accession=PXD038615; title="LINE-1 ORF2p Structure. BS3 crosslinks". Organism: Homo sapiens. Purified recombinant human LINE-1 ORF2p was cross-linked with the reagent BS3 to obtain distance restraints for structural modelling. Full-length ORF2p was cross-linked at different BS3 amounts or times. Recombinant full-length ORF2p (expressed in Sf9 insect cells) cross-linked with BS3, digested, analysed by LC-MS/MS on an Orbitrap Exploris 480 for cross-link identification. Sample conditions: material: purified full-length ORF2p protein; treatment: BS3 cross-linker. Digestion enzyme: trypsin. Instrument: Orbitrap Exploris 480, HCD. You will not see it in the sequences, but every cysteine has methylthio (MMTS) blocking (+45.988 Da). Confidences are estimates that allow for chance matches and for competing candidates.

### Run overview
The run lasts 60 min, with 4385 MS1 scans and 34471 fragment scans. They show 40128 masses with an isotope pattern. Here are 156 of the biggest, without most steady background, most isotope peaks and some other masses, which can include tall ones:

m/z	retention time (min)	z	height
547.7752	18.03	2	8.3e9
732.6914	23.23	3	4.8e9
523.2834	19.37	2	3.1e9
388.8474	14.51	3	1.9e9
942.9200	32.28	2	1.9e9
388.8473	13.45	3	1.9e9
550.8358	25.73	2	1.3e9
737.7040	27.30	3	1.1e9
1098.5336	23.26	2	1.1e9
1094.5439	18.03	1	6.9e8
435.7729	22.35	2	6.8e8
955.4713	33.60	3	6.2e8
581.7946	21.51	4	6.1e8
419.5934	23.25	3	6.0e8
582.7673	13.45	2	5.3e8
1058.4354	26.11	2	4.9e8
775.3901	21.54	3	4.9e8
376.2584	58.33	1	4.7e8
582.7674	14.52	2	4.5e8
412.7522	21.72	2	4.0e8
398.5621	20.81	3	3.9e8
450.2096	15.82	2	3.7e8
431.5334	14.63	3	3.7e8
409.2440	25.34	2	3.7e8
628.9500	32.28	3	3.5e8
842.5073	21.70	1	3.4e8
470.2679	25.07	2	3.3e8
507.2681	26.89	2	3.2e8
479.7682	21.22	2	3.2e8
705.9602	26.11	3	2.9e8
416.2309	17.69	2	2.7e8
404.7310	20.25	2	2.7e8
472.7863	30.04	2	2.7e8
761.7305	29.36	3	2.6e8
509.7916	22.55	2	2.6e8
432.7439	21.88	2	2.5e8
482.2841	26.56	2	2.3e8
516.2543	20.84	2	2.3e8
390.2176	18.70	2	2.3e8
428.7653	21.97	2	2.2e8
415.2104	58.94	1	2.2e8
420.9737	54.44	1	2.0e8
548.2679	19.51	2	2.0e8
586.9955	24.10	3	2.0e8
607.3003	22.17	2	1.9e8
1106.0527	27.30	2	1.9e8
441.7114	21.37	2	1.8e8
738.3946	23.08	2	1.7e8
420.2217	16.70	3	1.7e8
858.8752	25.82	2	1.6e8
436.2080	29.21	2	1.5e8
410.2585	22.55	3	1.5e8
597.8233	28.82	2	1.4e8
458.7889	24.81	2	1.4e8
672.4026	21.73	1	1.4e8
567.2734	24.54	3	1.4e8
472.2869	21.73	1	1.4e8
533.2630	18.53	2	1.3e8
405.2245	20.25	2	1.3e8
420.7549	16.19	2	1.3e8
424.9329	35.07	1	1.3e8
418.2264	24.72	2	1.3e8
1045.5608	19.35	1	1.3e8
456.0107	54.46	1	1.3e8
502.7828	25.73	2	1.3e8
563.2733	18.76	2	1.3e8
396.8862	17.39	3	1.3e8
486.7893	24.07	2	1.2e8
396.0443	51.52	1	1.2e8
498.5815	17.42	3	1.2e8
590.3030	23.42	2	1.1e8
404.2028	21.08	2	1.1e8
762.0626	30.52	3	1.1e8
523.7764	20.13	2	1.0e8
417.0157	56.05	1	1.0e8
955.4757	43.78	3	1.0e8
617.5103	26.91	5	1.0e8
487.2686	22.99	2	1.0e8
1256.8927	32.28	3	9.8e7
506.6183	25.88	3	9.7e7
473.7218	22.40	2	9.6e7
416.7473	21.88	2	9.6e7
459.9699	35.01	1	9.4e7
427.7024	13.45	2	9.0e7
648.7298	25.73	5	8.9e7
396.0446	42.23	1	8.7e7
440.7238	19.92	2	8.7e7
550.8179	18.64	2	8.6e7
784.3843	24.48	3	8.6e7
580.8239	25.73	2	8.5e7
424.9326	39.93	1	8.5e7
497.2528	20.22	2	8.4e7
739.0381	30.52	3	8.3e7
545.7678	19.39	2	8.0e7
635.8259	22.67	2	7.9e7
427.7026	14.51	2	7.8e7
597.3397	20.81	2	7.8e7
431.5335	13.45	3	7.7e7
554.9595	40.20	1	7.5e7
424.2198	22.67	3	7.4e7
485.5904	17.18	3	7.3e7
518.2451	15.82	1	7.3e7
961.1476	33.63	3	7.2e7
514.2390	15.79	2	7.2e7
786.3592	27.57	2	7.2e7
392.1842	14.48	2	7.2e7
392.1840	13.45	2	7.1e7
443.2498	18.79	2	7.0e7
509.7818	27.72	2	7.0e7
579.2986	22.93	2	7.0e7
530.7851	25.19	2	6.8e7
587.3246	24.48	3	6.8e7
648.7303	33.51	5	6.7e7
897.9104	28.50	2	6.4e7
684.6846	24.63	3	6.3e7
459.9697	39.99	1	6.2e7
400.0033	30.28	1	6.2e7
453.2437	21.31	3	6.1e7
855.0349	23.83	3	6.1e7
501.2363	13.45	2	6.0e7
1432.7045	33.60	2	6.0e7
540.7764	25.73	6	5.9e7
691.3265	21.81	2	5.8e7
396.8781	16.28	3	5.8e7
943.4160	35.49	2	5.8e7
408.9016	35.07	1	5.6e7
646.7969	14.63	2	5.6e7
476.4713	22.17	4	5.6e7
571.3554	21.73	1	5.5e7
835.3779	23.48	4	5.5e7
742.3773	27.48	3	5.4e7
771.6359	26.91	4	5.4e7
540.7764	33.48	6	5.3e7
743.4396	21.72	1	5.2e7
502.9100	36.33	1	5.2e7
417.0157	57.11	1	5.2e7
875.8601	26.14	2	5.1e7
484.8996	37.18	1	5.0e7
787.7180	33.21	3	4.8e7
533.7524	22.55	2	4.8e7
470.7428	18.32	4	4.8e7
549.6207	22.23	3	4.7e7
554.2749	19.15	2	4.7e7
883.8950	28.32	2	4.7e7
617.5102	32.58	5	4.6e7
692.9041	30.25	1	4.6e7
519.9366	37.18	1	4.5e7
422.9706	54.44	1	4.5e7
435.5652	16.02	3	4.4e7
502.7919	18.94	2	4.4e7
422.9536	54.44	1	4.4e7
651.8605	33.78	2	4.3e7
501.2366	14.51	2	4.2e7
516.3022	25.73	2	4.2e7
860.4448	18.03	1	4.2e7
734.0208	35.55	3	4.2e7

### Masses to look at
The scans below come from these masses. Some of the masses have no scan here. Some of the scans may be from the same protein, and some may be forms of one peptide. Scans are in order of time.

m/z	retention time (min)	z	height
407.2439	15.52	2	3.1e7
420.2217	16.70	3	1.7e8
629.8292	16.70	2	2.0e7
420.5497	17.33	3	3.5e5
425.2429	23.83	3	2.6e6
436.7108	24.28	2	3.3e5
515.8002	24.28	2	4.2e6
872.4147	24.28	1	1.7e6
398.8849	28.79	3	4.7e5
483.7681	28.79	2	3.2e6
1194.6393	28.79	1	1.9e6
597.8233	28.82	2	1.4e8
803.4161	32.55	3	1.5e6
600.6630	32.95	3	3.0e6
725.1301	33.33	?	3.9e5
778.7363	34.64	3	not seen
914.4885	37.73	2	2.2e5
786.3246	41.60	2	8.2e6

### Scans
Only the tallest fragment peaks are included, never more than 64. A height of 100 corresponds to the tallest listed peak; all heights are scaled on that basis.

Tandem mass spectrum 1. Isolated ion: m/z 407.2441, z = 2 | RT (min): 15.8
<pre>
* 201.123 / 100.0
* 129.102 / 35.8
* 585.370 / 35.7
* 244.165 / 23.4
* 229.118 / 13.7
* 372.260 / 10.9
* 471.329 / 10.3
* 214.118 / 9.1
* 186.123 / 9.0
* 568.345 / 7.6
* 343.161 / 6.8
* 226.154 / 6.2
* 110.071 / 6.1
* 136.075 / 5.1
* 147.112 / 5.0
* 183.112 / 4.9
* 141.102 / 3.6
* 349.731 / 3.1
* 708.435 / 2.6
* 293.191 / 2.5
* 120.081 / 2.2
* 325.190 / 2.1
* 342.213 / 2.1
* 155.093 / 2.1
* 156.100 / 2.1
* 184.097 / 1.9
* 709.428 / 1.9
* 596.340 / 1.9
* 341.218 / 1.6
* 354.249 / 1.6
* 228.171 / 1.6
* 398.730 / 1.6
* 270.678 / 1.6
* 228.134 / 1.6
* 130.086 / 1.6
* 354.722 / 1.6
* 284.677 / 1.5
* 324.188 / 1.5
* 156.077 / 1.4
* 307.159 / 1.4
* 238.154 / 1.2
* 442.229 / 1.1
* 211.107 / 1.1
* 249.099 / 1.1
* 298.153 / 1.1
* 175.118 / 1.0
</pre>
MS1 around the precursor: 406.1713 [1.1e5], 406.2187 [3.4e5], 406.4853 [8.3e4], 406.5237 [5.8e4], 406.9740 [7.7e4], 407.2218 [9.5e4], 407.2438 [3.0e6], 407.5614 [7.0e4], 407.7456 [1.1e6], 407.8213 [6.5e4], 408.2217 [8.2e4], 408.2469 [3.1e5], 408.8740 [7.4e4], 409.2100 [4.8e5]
Peaks accounted for: y1-H2O 129.102, y1-NH3 130.086, y1 147.112, int(NV-CO) 186.123, a2 201.123, b2-H2O 211.107, int(NV) 214.118, y2-H2O 226.154, int(LN) 228.134, int(VK) 228.171, b2 229.118, y2 244.165, y5-NH3++ 284.677, y5++ 293.191, b6-H2O++ 325.190, y6-NH3++ 341.218, int(NVK) 342.213, b3 343.161, y6++ 349.731, y3-H2O 354.249, y3 372.260, parent-NH3++ 398.730, b4 442.229, y4 471.329, y5-NH3 568.345, y5 585.370
Call: DLNVKPK
Confidence: 99%

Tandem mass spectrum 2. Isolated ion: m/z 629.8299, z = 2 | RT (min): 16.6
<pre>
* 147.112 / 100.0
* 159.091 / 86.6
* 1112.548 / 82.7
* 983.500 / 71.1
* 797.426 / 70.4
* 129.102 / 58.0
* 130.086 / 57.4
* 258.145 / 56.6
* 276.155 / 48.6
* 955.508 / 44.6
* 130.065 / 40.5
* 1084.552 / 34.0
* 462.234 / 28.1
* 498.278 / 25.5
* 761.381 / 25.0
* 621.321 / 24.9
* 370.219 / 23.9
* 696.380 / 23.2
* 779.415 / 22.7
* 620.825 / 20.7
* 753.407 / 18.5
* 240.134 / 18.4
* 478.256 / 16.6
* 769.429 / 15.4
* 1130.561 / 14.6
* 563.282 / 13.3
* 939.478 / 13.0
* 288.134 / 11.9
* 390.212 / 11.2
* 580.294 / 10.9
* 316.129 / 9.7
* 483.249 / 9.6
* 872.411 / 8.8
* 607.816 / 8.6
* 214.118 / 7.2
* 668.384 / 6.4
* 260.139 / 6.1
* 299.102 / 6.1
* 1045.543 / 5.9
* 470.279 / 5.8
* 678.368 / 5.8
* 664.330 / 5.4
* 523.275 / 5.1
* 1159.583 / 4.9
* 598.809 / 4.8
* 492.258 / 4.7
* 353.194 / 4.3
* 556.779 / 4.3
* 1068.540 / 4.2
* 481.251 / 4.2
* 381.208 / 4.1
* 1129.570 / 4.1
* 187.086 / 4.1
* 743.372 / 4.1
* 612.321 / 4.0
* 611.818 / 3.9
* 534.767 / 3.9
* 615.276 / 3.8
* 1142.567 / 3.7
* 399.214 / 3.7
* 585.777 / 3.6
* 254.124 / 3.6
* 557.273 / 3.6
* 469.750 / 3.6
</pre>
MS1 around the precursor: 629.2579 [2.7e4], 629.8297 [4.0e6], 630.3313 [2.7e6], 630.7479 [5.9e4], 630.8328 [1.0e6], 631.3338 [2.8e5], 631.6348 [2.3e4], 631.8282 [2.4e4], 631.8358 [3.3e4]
Peaks accounted for: y1-H2O 129.102, y1-NH3 130.086, y1 147.112, imm. W 159.091, b2 214.118, y2-H2O 258.145, int(TW-CO) 260.139, y2 276.155, int(TW) 288.134, int(WE) 316.129, b3-NH3 353.194, b3 370.219, b7-H2O++ 390.212, b7++ 399.214, y3 462.234, b4-NH3 481.251, b8-H2O++ 483.249, b8++ 492.258, b4 498.278, y8++ 523.275, b9++ 556.779, y4 563.282, y9++ 580.294, int(PTTWE) 615.276, parent-H2O++ 620.825, parent-NH3++ 621.321, y5 664.330, a6 668.384, b6-H2O 678.368, b6 696.380, y6-H2O 743.372, y6 761.381, a7 769.429, b7-H2O 779.415, b7 797.426, y7-NH3 872.411, a8 955.508, b8 983.500, y8 1045.543, a9 1084.552, b9 1112.548, y9-NH3 1142.567, y9 1159.583
Call: VNRQPTTWEK
Confidence: 99%

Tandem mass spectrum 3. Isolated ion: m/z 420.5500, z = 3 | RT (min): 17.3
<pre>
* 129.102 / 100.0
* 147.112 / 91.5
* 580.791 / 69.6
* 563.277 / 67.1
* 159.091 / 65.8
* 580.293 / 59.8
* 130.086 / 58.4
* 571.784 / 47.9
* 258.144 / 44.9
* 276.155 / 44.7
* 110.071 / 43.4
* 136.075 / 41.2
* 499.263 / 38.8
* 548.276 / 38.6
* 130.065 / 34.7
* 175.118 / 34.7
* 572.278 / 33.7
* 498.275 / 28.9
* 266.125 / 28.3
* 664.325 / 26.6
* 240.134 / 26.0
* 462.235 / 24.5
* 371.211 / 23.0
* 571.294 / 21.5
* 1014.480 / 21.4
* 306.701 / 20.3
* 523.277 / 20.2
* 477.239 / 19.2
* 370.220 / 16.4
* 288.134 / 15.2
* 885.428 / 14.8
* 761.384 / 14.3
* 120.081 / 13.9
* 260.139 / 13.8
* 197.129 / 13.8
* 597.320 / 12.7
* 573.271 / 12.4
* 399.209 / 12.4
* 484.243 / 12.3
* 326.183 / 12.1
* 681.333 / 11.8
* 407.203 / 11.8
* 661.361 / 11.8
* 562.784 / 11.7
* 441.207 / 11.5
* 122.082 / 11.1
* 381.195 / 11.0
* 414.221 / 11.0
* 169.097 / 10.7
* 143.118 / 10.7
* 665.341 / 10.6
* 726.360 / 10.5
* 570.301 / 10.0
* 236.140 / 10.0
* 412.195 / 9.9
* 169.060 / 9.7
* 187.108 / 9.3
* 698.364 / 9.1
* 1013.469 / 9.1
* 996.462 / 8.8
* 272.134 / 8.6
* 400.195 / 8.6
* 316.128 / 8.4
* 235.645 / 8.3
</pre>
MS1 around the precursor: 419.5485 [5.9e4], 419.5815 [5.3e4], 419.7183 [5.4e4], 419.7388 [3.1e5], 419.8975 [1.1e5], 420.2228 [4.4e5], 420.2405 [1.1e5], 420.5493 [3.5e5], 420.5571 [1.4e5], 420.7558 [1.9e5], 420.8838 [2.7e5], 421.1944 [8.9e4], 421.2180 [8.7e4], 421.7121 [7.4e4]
Relative to scan 2, this peptide measures about 0.98 Da heavier. Shared peaks include that scan's y1, y2, y3, y4, y5, y6 and y8++. Shifted by that mass, divided by the ion's charge: scan 2's b4 to 499.263, y9++ to 580.791.
Peaks accounted for: y1-H2O 129.102, y1-NH3 130.086, y1 147.112, imm. W 159.091, a2 187.108, y2-H2O 258.144, int(TW-CO) 260.139, int(N[Deamidated]R) 272.134, y2 276.155, int(TW) 288.134, int(WE) 316.128, y6++ 381.195, int(N[Deamidated]RQ) 400.195, y3 462.235, b8-NH3++ 484.243, b4 499.263, y8++ 523.277, y4 563.277, y9-H2O++ 571.784, y9-NH3++ 572.278, y9++ 580.791, y5 664.325, y6 761.384
Call: VN[Deamidated]RQPTTWEK
Confidence: 90%
Alternatives: VNRQ[Deamidated]PTTWEK 10%
Localization is not certain.

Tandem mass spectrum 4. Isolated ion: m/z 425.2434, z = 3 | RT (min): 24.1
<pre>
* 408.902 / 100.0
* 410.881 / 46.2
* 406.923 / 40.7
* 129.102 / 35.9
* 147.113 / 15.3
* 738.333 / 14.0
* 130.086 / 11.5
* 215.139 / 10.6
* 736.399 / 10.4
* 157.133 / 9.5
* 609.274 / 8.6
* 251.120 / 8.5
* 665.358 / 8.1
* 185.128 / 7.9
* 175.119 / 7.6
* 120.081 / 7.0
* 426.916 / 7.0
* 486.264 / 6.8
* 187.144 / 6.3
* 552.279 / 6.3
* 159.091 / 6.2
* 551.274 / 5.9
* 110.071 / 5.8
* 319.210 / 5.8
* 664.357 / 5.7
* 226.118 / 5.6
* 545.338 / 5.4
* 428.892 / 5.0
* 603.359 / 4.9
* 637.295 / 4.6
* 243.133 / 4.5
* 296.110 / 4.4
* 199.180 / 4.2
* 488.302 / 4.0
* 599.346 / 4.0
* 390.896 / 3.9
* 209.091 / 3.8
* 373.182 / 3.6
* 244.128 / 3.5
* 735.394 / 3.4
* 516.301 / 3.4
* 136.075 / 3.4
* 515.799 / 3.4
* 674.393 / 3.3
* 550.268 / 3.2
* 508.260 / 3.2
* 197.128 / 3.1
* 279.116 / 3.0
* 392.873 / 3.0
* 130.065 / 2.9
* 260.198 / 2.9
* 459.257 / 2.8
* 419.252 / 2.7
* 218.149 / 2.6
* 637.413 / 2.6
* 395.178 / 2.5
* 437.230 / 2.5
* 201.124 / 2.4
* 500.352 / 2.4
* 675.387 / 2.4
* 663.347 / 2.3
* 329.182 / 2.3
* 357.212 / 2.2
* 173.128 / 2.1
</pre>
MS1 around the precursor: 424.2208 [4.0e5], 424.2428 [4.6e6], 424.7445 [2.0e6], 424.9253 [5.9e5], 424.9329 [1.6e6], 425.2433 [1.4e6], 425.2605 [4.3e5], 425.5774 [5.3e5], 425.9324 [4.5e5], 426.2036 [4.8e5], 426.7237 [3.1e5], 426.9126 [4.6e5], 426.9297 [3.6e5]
Peaks accounted for: y1-H2O 129.102, y1-NH3 130.086, y1 147.113, imm. W 159.091, y3++ 187.144, b2-H2O 226.118, b2 244.128, y2 260.198, y5-NH3++ 329.182, b3 357.212, y7++ 459.257, y4 488.302, y8++ 515.799, y8++ isotope 516.301
Call: DKIDKWDLIK
Confidence: 90%

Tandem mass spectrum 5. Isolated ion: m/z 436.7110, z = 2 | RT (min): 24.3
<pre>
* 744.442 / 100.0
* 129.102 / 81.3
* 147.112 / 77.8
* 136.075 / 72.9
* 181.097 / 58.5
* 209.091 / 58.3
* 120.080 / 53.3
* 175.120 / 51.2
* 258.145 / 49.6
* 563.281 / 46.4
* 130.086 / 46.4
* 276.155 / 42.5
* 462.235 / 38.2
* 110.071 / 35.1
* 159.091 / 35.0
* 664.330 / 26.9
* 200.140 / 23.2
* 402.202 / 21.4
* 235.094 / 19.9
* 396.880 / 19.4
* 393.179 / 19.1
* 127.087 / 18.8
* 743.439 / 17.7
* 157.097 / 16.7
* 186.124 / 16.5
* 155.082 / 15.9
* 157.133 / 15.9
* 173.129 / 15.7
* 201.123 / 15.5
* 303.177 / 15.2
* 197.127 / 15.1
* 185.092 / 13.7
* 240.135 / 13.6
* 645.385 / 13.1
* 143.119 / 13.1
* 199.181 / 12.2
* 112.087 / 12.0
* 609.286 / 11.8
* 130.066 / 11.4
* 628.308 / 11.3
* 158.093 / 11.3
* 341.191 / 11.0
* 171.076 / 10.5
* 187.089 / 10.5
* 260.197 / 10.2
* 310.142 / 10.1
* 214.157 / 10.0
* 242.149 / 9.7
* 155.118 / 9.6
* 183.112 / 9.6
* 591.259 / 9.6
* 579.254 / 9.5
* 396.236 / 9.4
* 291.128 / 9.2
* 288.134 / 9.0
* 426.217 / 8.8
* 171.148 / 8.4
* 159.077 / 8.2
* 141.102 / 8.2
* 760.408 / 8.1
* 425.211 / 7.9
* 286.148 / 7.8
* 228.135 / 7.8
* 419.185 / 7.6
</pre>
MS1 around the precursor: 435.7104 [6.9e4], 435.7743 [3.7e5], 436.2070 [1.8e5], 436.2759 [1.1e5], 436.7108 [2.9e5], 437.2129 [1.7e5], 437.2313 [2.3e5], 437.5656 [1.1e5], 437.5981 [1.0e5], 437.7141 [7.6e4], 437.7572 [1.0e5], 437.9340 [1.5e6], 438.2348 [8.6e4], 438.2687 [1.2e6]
Relative to scan 2, this peptide measures about 386.24 Da lighter. The peaks in common include that scan's y1, y2, y3, y4 and y5. Moved by the same mass: scan 2's b6 to 310.142 (b3 here).
Peaks accounted for: y1-H2O 129.102, y1-NH3 130.086, y1 147.112, imm. W 159.091, a2 181.097, b2 209.091, y2-H2O 258.145, y2 276.155, b3 310.142, b4-H2O 393.179, y3 462.235, y4 563.281, b5-H2O 579.254, y5 664.330
Call: [Gln->pyro-Glu]-QPTTWEK
Confidence: 85%
Alternatives: other 15%

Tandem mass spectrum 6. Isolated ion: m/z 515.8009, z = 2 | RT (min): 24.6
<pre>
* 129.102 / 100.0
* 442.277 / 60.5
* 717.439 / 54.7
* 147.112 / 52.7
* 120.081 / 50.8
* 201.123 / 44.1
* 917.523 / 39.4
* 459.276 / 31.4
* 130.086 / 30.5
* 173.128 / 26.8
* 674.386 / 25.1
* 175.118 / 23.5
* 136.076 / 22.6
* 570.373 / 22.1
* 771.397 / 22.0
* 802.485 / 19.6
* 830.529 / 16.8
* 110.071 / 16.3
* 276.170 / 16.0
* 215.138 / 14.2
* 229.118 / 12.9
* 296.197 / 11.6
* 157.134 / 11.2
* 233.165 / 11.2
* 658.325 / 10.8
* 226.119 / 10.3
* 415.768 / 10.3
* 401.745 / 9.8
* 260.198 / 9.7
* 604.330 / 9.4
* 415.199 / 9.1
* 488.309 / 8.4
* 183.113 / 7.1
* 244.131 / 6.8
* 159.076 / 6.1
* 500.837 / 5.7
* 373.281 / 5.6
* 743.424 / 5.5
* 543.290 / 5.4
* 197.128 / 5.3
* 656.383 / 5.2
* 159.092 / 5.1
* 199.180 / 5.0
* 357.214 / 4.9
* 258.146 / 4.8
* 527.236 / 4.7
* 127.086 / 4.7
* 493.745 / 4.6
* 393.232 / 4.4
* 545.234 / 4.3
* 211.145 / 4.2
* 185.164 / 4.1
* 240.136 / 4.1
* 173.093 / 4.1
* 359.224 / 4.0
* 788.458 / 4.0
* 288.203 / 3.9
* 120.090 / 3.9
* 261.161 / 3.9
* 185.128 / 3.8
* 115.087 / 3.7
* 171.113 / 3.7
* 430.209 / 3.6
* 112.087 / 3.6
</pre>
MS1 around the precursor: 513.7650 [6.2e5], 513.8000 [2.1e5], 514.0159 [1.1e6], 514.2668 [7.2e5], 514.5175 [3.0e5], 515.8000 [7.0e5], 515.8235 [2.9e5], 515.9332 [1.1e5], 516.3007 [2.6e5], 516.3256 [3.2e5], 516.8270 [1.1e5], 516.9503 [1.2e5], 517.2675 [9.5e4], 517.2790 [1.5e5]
Relative to scan 4, this peptide measures about 243.12 Da lighter. Shared peaks include scan 4's y1, y2 and y4.
Peaks accounted for: y1-H2O 129.102, y1-NH3 130.086, y1 147.112, imm. W 159.092, a2 201.123, b2 229.118, y2 260.198, b3 357.214, y3 373.281, y6-NH3++ 393.232, y6++ 401.745, int(WDL) 415.199, int(DKW) 430.209, y4 488.309, b4 543.290, int(DKWD) 545.234, y5-H2O 656.383, b5 658.325, y5 674.386, b6 771.397, y6 802.485, y7 917.523
Call: IDKWDLIK
Confidence: 99%

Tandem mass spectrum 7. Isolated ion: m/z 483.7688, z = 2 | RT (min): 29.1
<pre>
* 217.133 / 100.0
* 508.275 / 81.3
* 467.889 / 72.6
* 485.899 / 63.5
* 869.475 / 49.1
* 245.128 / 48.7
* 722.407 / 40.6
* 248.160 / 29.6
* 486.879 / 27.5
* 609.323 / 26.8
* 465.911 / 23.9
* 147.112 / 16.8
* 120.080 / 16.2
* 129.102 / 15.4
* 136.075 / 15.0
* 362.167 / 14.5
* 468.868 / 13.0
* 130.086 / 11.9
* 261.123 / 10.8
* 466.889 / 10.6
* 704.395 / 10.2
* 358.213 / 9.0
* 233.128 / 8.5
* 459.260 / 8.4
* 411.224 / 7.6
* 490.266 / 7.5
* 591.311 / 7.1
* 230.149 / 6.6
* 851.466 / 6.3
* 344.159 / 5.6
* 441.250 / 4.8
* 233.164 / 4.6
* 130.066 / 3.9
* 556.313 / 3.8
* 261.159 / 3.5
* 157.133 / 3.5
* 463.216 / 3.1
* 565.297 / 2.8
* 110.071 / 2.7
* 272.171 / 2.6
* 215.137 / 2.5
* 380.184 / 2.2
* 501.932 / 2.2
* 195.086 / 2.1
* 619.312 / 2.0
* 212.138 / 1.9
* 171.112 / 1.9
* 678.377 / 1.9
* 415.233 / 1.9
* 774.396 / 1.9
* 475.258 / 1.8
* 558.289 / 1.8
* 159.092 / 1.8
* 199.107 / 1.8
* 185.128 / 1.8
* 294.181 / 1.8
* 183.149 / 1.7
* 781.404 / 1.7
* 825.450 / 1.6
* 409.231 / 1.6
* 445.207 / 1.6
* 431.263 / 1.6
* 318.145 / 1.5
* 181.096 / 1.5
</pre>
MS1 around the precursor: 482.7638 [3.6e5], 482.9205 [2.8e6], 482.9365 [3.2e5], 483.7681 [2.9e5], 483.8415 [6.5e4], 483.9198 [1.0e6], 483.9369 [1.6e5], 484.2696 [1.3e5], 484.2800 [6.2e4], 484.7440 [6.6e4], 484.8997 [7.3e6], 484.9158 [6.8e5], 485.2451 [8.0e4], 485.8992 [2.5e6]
Peaks accounted for: imm. F 120.080, y1-H2O 129.102, y1-NH3 130.086, imm. Y 136.075, y1 147.112, int(TP-CO) 171.112, int(TP-H2O) 181.096, int(TP) 199.107, int(LT) 215.137, a2 217.133, y2-H2O 230.149, int(PY-CO) 233.128, int(FL-CO) 233.164, b2 245.128, y2 248.160, int(PY) 261.123, int(FL) 261.159, b3 358.213, y3 411.224, a4 431.263, b4-H2O 441.250, b4 459.260, int(TPYT) 463.216, parent-NH3++ 475.258, y4-H2O 490.266, y4 508.275, b5 556.313, y5-H2O 591.311, y5 609.323, y6-H2O 704.395, y6 722.407, y7-H2O 851.466, y7 869.475
Call: PFLTPYTK
Confidence: 99%

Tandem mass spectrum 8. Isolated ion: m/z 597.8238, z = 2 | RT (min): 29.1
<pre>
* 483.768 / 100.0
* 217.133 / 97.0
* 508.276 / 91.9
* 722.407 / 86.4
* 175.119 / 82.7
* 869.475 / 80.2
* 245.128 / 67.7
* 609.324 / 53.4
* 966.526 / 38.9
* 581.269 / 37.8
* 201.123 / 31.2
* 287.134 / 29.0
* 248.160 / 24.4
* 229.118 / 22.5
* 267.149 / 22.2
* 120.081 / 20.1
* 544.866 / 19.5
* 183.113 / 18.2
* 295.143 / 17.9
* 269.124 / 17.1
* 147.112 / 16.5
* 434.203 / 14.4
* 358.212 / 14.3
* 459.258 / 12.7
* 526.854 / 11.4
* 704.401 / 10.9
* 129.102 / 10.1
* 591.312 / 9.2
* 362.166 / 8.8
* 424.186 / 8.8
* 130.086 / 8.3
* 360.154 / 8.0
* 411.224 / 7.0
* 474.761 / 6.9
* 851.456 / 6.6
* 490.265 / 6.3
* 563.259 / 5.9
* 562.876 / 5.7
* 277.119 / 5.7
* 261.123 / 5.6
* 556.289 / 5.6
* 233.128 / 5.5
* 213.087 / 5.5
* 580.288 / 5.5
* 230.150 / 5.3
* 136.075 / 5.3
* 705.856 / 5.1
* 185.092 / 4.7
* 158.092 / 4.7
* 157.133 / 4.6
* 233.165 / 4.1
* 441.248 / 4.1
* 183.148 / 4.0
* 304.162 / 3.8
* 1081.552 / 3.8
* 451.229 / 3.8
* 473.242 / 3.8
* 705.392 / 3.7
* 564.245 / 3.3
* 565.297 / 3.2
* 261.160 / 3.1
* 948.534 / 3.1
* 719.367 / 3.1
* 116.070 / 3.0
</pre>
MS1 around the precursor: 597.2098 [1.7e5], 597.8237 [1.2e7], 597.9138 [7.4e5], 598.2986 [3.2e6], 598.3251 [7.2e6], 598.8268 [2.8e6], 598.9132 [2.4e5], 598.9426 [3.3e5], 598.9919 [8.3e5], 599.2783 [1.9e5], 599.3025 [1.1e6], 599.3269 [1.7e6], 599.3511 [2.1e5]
Relative to scan 7, the neutral mass is about 228.11 Da heavier. The two peak together, so the shorter may have broken off the longer in the ion source. Recurring here: scan 7's y1, y2, y3, y4, y5, y6 and y7. Moved by the same mass: that scan's b2 to 473.242 (b4 here).
Peaks accounted for: imm. F 120.081, y1-H2O 129.102, y1-NH3 130.086, imm. Y 136.075, y1 147.112, int(DP-CO) 185.092, a2 201.123, int(DP) 213.087, int(PF-CO) 217.133, b2 229.118, y2-H2O 230.150, int(PY-CO) 233.128, int(FL-CO) 233.165, int(PF) 245.128, y2 248.160, int(PY) 261.123, int(FL) 261.160, int(PFL) 358.212, int(DPF) 360.154, y3 411.224, int(PFLT) 459.258, b4 473.242, y8-H2O++ 474.761, y8++ 483.768, y4-H2O 490.265, y4 508.276, y5-H2O 591.312, y5 609.324, y6-H2O 704.401, y6 722.407, y7-H2O 851.456, y7 869.475, y8 966.526, y9 1081.552
Call: LDPFLTPYTK
Confidence: 99%

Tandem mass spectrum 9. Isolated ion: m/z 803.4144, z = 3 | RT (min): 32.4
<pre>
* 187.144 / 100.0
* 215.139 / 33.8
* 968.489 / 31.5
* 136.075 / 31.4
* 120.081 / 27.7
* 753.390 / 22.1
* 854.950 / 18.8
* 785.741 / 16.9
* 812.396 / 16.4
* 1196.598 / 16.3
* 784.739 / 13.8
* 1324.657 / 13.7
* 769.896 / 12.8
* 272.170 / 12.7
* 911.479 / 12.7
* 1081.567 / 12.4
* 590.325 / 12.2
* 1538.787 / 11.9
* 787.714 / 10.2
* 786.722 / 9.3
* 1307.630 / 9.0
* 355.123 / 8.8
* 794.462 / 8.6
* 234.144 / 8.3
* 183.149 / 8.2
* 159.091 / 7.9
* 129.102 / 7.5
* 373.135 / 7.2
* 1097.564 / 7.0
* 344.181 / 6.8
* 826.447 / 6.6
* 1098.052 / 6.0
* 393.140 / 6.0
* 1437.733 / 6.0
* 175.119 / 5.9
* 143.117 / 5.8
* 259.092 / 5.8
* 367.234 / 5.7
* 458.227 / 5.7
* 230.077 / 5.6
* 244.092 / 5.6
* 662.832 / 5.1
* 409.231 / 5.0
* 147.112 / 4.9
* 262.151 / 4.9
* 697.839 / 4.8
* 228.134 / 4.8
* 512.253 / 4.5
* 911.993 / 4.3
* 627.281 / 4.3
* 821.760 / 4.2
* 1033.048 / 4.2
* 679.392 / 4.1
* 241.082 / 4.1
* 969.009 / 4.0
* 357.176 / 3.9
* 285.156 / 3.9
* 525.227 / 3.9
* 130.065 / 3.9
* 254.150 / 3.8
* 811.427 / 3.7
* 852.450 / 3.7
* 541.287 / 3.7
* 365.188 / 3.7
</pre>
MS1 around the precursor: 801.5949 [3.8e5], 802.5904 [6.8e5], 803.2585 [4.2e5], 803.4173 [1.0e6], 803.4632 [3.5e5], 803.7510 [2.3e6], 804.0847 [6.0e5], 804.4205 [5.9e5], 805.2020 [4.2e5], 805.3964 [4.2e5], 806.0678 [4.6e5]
Peaks accounted for: imm. F 120.081, y1-H2O 129.102, y1 147.112, a2 187.144, b2 215.139, int(NL) 228.134, y2 234.144, int(EE-H2O) 241.082, int(EN) 244.092, int(EE) 259.092, int(NLG) 285.156, b3 344.181, int(EEN-H2O) 355.123, int(ENL) 357.176, y3 365.188, int(EEN) 373.135, int(TIQD) 458.227, y4 512.253, y10++ 541.287, y5 627.281, y12++ 662.832, y14++ 769.896, y7 812.396, y15++ 826.447, b8-H2O 852.450, y16++ 854.950, y9 968.489, y19++ 1033.048, y10 1081.567, y20++ 1097.564, y11 1196.598, y12-NH3 1307.630, y12 1324.657, y13 1437.733, y14 1538.787
Call: TLEENLGITIQDIGVGKDFMSK
Confidence: 99%

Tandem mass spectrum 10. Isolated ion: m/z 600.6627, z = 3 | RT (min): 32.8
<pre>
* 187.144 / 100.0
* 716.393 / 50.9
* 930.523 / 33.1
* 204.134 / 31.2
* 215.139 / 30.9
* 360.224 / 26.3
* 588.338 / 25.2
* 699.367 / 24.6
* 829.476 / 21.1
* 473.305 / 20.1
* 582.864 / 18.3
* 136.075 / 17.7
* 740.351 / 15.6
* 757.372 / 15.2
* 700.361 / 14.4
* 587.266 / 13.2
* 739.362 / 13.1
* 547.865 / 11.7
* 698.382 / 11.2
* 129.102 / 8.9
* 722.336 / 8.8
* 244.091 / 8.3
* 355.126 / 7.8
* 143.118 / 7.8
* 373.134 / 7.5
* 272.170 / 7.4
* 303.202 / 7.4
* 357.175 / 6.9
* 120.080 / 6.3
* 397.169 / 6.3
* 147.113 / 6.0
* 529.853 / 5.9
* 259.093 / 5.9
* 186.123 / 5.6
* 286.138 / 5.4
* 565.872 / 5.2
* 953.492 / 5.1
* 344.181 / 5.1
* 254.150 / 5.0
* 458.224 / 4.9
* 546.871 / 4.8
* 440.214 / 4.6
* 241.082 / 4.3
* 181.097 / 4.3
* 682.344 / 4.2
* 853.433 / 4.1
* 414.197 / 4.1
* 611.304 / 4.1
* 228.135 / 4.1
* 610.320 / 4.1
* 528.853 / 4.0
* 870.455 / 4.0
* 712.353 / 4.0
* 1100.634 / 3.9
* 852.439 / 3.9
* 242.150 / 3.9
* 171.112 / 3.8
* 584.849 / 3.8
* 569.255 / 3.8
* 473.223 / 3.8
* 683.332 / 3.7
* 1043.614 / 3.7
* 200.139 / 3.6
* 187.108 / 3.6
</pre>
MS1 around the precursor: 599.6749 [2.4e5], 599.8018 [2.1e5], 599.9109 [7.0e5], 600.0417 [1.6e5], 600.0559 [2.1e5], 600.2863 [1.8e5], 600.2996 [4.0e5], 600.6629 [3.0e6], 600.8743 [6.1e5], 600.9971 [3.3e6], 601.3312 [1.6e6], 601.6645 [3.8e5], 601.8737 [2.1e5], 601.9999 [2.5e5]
Against scan 9, the neutral mass is about 608.26 Da lighter. Recurring here: scan 9's b2, b3 and y1. Moved by the same mass: scan 9's y7 to 204.134 (y2 here), y10 to 473.305 (y5 here), y11 to 588.338 (y6 here), y12 to 716.393 (y7 here), y13 to 829.476 (y8 here).
Peaks accounted for: y1-H2O 129.102, int(LG-CO) 143.118, y1 147.113, int(LG) 171.112, y2-H2O 186.123, y2-NH3 187.108, a2 187.144, int(NL-CO) 200.139, y2 204.134, b2 215.139, int(NL) 228.135, int(EE-H2O) 241.082, int(IQ) 242.150, int(EN) 244.091, int(EE) 259.093, int(DIG) 286.138, y3 303.202, b3 344.181, int(EEN-H2O) 355.126, int(ENL) 357.175, y4 360.224, int(EEN) 373.134, int(ENLG) 414.197, int(TIQD) 458.224, b4 473.223, y5 473.305, b5-H2O 569.255, b5 587.266, y6 588.338, b6-H2O 682.344, y7-H2O 698.382, y7-NH3 699.367, y7 716.393, b7-H2O 739.362, b7-NH3 740.351, b7 757.372, y8 829.476, b8-H2O 852.439, b8-NH3 853.433, b8 870.455, y9 930.523, b9-H2O 953.492, y10 1043.614, y11 1100.634
Call: TLEENLGITIQDIGVGK
Confidence: 99%

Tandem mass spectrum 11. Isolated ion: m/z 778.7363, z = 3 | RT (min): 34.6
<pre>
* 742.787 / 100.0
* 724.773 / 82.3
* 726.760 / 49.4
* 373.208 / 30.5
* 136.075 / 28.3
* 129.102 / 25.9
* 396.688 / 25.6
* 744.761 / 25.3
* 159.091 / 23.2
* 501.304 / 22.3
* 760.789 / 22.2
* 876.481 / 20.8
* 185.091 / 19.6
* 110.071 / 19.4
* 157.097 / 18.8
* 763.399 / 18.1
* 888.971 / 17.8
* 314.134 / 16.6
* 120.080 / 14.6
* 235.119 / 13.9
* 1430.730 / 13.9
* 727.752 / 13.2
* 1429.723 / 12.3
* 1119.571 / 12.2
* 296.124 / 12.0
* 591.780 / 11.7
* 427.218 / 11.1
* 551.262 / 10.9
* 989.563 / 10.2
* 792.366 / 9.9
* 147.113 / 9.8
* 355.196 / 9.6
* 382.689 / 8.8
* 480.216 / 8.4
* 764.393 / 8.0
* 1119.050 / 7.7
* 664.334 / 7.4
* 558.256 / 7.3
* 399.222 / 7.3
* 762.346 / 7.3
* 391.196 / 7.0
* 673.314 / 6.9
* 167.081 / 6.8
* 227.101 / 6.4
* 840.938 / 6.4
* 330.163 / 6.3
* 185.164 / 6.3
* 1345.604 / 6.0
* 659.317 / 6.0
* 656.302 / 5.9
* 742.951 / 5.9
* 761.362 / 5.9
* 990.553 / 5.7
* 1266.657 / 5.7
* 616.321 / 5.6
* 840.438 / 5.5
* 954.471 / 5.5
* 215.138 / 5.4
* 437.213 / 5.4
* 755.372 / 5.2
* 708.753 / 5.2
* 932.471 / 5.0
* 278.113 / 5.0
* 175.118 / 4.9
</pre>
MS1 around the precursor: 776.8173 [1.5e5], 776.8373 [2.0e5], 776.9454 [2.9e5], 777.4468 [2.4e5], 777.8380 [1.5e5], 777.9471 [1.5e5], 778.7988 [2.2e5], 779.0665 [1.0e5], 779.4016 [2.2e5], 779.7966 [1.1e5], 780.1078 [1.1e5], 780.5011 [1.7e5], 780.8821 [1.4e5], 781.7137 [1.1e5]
Peaks accounted for: imm. H 110.071, imm. F 120.080, y1-H2O 129.102, imm. Y 136.075, y1 147.113, a2 157.097, b2-H2O 167.081, b2 185.091, int(PE) 227.101, int(PH) 235.119, int(YN) 278.113, b3-H2O 296.124, b3 314.134, int(SEI) 330.163, y3-H2O 355.196, y3 373.208, int(IYN) 391.196, b7++ 396.688, a4 399.222, b4 427.218, y4 501.304, b5 558.256, b10++ 591.780, y5 616.321, b11++ 673.314, y6 763.399, b7 792.366, y13++ 840.438, y13++ isotope 840.938, y7 876.481, y14++ 888.971, y15++ 954.471, y8 989.563, y18++ 1119.050, y10 1266.657, b11 1345.604, y11 1429.723, y11 isotope 1430.730
Call: PSEIMPHIYNYLIFDKPEK
Confidence: 99%

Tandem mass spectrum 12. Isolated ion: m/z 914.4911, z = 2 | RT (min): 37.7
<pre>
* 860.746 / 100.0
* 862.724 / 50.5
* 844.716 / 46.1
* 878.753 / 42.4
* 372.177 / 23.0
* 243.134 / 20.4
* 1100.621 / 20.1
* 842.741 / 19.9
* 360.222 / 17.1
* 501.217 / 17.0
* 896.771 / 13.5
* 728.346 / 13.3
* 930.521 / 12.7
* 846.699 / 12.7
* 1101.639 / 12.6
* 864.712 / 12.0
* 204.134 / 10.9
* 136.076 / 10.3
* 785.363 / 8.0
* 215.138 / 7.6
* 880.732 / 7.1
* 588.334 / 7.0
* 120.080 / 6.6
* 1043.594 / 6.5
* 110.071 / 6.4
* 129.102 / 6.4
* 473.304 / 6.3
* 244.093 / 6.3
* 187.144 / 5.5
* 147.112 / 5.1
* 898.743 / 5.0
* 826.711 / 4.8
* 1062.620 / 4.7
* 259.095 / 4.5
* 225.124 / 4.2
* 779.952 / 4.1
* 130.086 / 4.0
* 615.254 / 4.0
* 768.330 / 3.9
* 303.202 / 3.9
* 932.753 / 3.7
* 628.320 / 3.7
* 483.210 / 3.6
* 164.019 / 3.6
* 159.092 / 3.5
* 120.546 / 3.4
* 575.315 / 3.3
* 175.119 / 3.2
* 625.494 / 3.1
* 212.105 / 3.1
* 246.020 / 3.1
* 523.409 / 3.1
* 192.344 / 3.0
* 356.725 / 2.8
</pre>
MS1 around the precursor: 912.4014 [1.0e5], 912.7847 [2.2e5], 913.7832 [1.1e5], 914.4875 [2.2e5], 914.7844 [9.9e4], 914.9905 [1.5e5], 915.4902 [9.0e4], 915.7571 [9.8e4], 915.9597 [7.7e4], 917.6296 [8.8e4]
Against scan 10, the neutral mass is about 28.00 Da heavier. Recurring here: that scan's y2, y3, y4, y5, y6, y9, y10 and y11. Moved by the same mass: that scan's b2 to 243.134, b3 to 372.177, b4 to 501.217, b5 to 615.254, b7 to 785.363.
Peaks accounted for: y1-H2O 129.102, y1-NH3 130.086, y1 147.112, y2 204.134, a2 215.138, b2-H2O 225.124, b2 243.134, y3 303.202, y4 360.222, b3 372.177, y5 473.304, b4-H2O 483.210, b4 501.217, y6 588.334, b5 615.254, b6 728.346, b7-NH3 768.330, b7 785.363, y9 930.521, y10 1043.594, y11 1100.621
Call: [Formyl]-TLEENLGITIQDIGVGK
Confidence: 90%

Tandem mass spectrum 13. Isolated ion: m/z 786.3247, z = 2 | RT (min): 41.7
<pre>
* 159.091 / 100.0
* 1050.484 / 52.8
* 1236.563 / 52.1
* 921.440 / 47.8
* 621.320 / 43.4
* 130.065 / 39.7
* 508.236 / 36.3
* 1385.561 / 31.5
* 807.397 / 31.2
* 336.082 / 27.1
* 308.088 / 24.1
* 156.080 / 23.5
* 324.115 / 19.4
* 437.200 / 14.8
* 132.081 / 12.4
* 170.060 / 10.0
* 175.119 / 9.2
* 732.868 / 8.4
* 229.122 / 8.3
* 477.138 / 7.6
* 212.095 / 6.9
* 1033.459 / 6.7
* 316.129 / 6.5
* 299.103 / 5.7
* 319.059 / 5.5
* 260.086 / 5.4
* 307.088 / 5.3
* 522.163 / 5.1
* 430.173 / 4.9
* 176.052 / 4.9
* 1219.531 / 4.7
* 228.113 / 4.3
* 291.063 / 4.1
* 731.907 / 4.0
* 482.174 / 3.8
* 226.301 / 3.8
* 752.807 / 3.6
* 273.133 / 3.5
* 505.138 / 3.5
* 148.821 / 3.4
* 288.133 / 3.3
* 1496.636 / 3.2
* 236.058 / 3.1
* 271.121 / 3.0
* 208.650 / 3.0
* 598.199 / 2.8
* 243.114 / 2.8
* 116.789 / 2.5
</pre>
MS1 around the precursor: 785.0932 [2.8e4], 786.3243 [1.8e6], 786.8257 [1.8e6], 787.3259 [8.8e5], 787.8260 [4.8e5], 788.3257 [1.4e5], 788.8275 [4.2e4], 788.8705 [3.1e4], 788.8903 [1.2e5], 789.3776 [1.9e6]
Peaks accounted for: imm. W 159.091, y1 175.119, int(WE-CO) 288.133, y2-NH3 307.088, a2 308.088, int(WE) 316.129, y2 324.115, b2 336.082, int(WEN) 430.173, y3 437.200, y4 508.236, b3 522.163, y5 621.320, y6 807.397, y7 921.440, y8-NH3 1033.459, y8 1050.484, y9-NH3 1219.531, y9 1236.563, y10 1385.561
Call: WCWENWLAICR
Confidence: 99%

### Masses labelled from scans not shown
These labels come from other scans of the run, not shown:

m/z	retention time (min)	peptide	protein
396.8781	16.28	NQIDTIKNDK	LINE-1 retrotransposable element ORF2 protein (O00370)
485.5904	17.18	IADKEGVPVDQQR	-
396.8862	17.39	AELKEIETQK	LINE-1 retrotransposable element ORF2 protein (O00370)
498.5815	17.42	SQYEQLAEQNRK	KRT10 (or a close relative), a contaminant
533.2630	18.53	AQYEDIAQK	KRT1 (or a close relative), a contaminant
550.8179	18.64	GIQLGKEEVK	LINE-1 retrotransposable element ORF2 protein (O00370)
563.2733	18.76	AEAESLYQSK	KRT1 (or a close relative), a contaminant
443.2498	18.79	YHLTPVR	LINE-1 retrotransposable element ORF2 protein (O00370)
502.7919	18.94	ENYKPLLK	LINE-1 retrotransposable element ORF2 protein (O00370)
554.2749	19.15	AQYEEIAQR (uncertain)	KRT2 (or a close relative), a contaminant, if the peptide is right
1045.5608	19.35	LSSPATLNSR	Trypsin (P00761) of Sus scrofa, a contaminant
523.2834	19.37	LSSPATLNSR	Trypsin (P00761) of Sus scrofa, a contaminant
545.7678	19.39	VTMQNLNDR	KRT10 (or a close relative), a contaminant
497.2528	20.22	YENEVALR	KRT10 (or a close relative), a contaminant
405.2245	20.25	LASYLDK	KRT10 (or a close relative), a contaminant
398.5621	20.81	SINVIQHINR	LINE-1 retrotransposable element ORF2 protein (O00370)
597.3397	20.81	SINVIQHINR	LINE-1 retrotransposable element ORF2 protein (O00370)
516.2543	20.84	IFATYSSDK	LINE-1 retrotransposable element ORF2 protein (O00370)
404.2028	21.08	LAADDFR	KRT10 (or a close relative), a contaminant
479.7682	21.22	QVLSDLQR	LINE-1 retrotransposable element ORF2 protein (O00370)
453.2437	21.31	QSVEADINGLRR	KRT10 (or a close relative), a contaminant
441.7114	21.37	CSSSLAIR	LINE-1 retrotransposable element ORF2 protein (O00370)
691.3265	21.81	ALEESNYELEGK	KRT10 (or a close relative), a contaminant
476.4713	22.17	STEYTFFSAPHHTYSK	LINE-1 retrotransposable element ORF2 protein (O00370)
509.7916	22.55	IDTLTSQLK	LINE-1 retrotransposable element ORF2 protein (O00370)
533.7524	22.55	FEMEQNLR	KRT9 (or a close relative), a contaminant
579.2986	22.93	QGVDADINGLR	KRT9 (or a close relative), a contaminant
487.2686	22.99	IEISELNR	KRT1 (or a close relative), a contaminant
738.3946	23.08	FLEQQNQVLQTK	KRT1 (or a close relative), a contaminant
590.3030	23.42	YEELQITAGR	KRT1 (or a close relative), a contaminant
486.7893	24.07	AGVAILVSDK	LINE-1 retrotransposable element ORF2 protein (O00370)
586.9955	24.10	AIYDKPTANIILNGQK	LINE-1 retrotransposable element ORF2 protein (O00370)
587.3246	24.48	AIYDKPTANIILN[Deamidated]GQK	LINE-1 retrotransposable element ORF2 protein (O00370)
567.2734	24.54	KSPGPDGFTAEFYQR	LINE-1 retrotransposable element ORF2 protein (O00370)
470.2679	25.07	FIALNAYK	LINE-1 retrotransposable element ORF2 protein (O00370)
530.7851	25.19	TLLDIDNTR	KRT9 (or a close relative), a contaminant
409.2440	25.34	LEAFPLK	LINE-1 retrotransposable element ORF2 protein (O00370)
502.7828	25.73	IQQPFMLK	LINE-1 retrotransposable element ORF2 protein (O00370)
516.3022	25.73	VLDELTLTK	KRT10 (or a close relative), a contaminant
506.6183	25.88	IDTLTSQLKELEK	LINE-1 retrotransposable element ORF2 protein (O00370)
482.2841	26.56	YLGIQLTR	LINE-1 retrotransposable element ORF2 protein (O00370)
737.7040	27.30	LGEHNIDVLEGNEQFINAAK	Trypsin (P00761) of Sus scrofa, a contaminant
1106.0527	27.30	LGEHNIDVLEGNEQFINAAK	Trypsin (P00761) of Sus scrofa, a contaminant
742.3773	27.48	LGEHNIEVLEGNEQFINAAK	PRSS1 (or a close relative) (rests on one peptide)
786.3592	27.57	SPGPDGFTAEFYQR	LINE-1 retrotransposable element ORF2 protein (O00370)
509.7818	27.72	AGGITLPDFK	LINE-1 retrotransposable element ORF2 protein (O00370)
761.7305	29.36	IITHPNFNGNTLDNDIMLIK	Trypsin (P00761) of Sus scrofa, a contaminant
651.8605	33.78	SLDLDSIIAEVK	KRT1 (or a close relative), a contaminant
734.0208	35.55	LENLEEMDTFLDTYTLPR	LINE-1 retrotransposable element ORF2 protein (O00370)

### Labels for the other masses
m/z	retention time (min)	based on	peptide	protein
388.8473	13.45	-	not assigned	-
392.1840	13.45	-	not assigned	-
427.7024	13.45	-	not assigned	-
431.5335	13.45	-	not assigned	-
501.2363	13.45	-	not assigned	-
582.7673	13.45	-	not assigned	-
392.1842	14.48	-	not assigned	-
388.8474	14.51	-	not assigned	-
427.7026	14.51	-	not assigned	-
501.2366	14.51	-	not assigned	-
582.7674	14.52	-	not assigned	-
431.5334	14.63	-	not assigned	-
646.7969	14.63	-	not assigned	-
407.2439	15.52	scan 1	DLNVKPK	LINE-1 retrotransposable element ORF2 protein (O00370)
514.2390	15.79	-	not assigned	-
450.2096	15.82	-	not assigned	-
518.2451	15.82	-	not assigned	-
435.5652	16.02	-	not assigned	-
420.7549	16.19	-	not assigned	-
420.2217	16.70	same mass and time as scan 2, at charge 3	VNRQPTTWEK	LINE-1 retrotransposable element ORF2 protein (O00370)
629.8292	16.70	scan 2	VNRQPTTWEK	LINE-1 retrotransposable element ORF2 protein (O00370)
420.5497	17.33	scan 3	VN[Deamidated]RQPTTWEK (site uncertain)	LINE-1 retrotransposable element ORF2 protein (O00370)
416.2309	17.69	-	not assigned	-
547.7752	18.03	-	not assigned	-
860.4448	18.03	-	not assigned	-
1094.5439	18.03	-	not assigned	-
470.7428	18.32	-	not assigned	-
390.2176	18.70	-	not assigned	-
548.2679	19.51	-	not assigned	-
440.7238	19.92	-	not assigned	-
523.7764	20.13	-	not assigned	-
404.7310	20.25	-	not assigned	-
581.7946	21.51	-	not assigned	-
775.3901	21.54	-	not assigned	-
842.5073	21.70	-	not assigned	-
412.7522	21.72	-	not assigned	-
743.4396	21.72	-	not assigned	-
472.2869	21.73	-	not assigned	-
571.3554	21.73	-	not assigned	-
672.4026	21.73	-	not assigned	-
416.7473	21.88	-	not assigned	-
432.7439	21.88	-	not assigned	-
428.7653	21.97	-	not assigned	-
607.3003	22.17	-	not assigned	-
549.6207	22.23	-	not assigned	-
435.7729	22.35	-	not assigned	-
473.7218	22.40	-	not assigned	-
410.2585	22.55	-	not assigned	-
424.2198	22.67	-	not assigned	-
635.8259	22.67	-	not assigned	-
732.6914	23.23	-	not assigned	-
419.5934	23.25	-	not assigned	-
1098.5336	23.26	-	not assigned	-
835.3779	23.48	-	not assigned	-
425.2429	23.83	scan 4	DKIDKWDLIK	LINE-1 retrotransposable element ORF2 protein (O00370)
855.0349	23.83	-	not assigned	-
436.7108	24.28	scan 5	[Gln->pyro-Glu]-QPTTWEK	LINE-1 retrotransposable element ORF2 protein (O00370)
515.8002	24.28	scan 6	IDKWDLIK	LINE-1 retrotransposable element ORF2 protein (O00370)
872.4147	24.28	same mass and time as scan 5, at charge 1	[Gln->pyro-Glu]-QPTTWEK	LINE-1 retrotransposable element ORF2 protein (O00370)
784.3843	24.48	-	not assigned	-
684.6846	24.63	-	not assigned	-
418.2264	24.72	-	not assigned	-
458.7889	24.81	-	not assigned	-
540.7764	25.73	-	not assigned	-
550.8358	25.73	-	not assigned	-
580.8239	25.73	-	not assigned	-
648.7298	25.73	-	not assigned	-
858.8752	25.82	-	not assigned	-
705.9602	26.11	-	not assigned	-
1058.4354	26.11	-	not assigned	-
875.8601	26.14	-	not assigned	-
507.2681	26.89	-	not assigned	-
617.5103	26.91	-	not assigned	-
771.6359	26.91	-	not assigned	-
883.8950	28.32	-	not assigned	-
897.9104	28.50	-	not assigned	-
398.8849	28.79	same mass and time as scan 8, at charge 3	LDPFLTPYTK	LINE-1 retrotransposable element ORF2 protein (O00370)
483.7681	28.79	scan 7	PFLTPYTK	LINE-1 retrotransposable element ORF2 protein (O00370)
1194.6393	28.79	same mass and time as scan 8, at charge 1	LDPFLTPYTK	LINE-1 retrotransposable element ORF2 protein (O00370)
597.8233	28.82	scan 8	LDPFLTPYTK	LINE-1 retrotransposable element ORF2 protein (O00370)
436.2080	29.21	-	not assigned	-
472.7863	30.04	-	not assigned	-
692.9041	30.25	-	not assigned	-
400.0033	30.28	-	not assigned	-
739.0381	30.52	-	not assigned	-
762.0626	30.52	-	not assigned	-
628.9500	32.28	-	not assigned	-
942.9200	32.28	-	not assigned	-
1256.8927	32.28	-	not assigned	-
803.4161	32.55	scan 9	TLEENLGITIQDIGVGKDFMSK	LINE-1 retrotransposable element ORF2 protein (O00370)
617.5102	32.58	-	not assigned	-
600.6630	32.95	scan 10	TLEENLGITIQDIGVGK	LINE-1 retrotransposable element ORF2 protein (O00370)
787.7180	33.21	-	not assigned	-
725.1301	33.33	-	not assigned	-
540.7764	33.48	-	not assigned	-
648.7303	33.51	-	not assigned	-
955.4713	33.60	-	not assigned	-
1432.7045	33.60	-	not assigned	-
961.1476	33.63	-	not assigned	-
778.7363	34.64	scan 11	PSEIMPHIYNYLIFDKPEK	LINE-1 retrotransposable element ORF2 protein (O00370)
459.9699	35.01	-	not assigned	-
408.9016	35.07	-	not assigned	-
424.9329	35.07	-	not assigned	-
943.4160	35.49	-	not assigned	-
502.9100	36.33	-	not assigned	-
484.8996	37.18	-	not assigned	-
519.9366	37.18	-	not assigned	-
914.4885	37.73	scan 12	[Formyl]-TLEENLGITIQDIGVGK	LINE-1 retrotransposable element ORF2 protein (O00370)
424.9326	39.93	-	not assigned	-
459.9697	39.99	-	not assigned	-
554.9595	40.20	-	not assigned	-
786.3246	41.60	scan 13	WCWENWLAICR	LINE-1 retrotransposable element ORF2 protein (O00370)
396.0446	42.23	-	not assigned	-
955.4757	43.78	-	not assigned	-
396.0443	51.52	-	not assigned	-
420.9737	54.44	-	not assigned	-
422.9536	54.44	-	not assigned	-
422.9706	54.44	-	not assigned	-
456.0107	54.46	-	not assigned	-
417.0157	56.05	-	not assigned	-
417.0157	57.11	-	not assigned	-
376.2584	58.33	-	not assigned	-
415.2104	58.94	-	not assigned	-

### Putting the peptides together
- Scans 1, 2, 3, 4, 5, 6, 7, 8, 9, 10, 11, 12 and 13: 11 peptides of LINE-1 retrotransposable element ORF2 protein (O00370). These scans cover residues 904-922, 935-945, 949-958, 966-972, 976-997, 1006-1015 and 1029-1038 of its 1275 residues.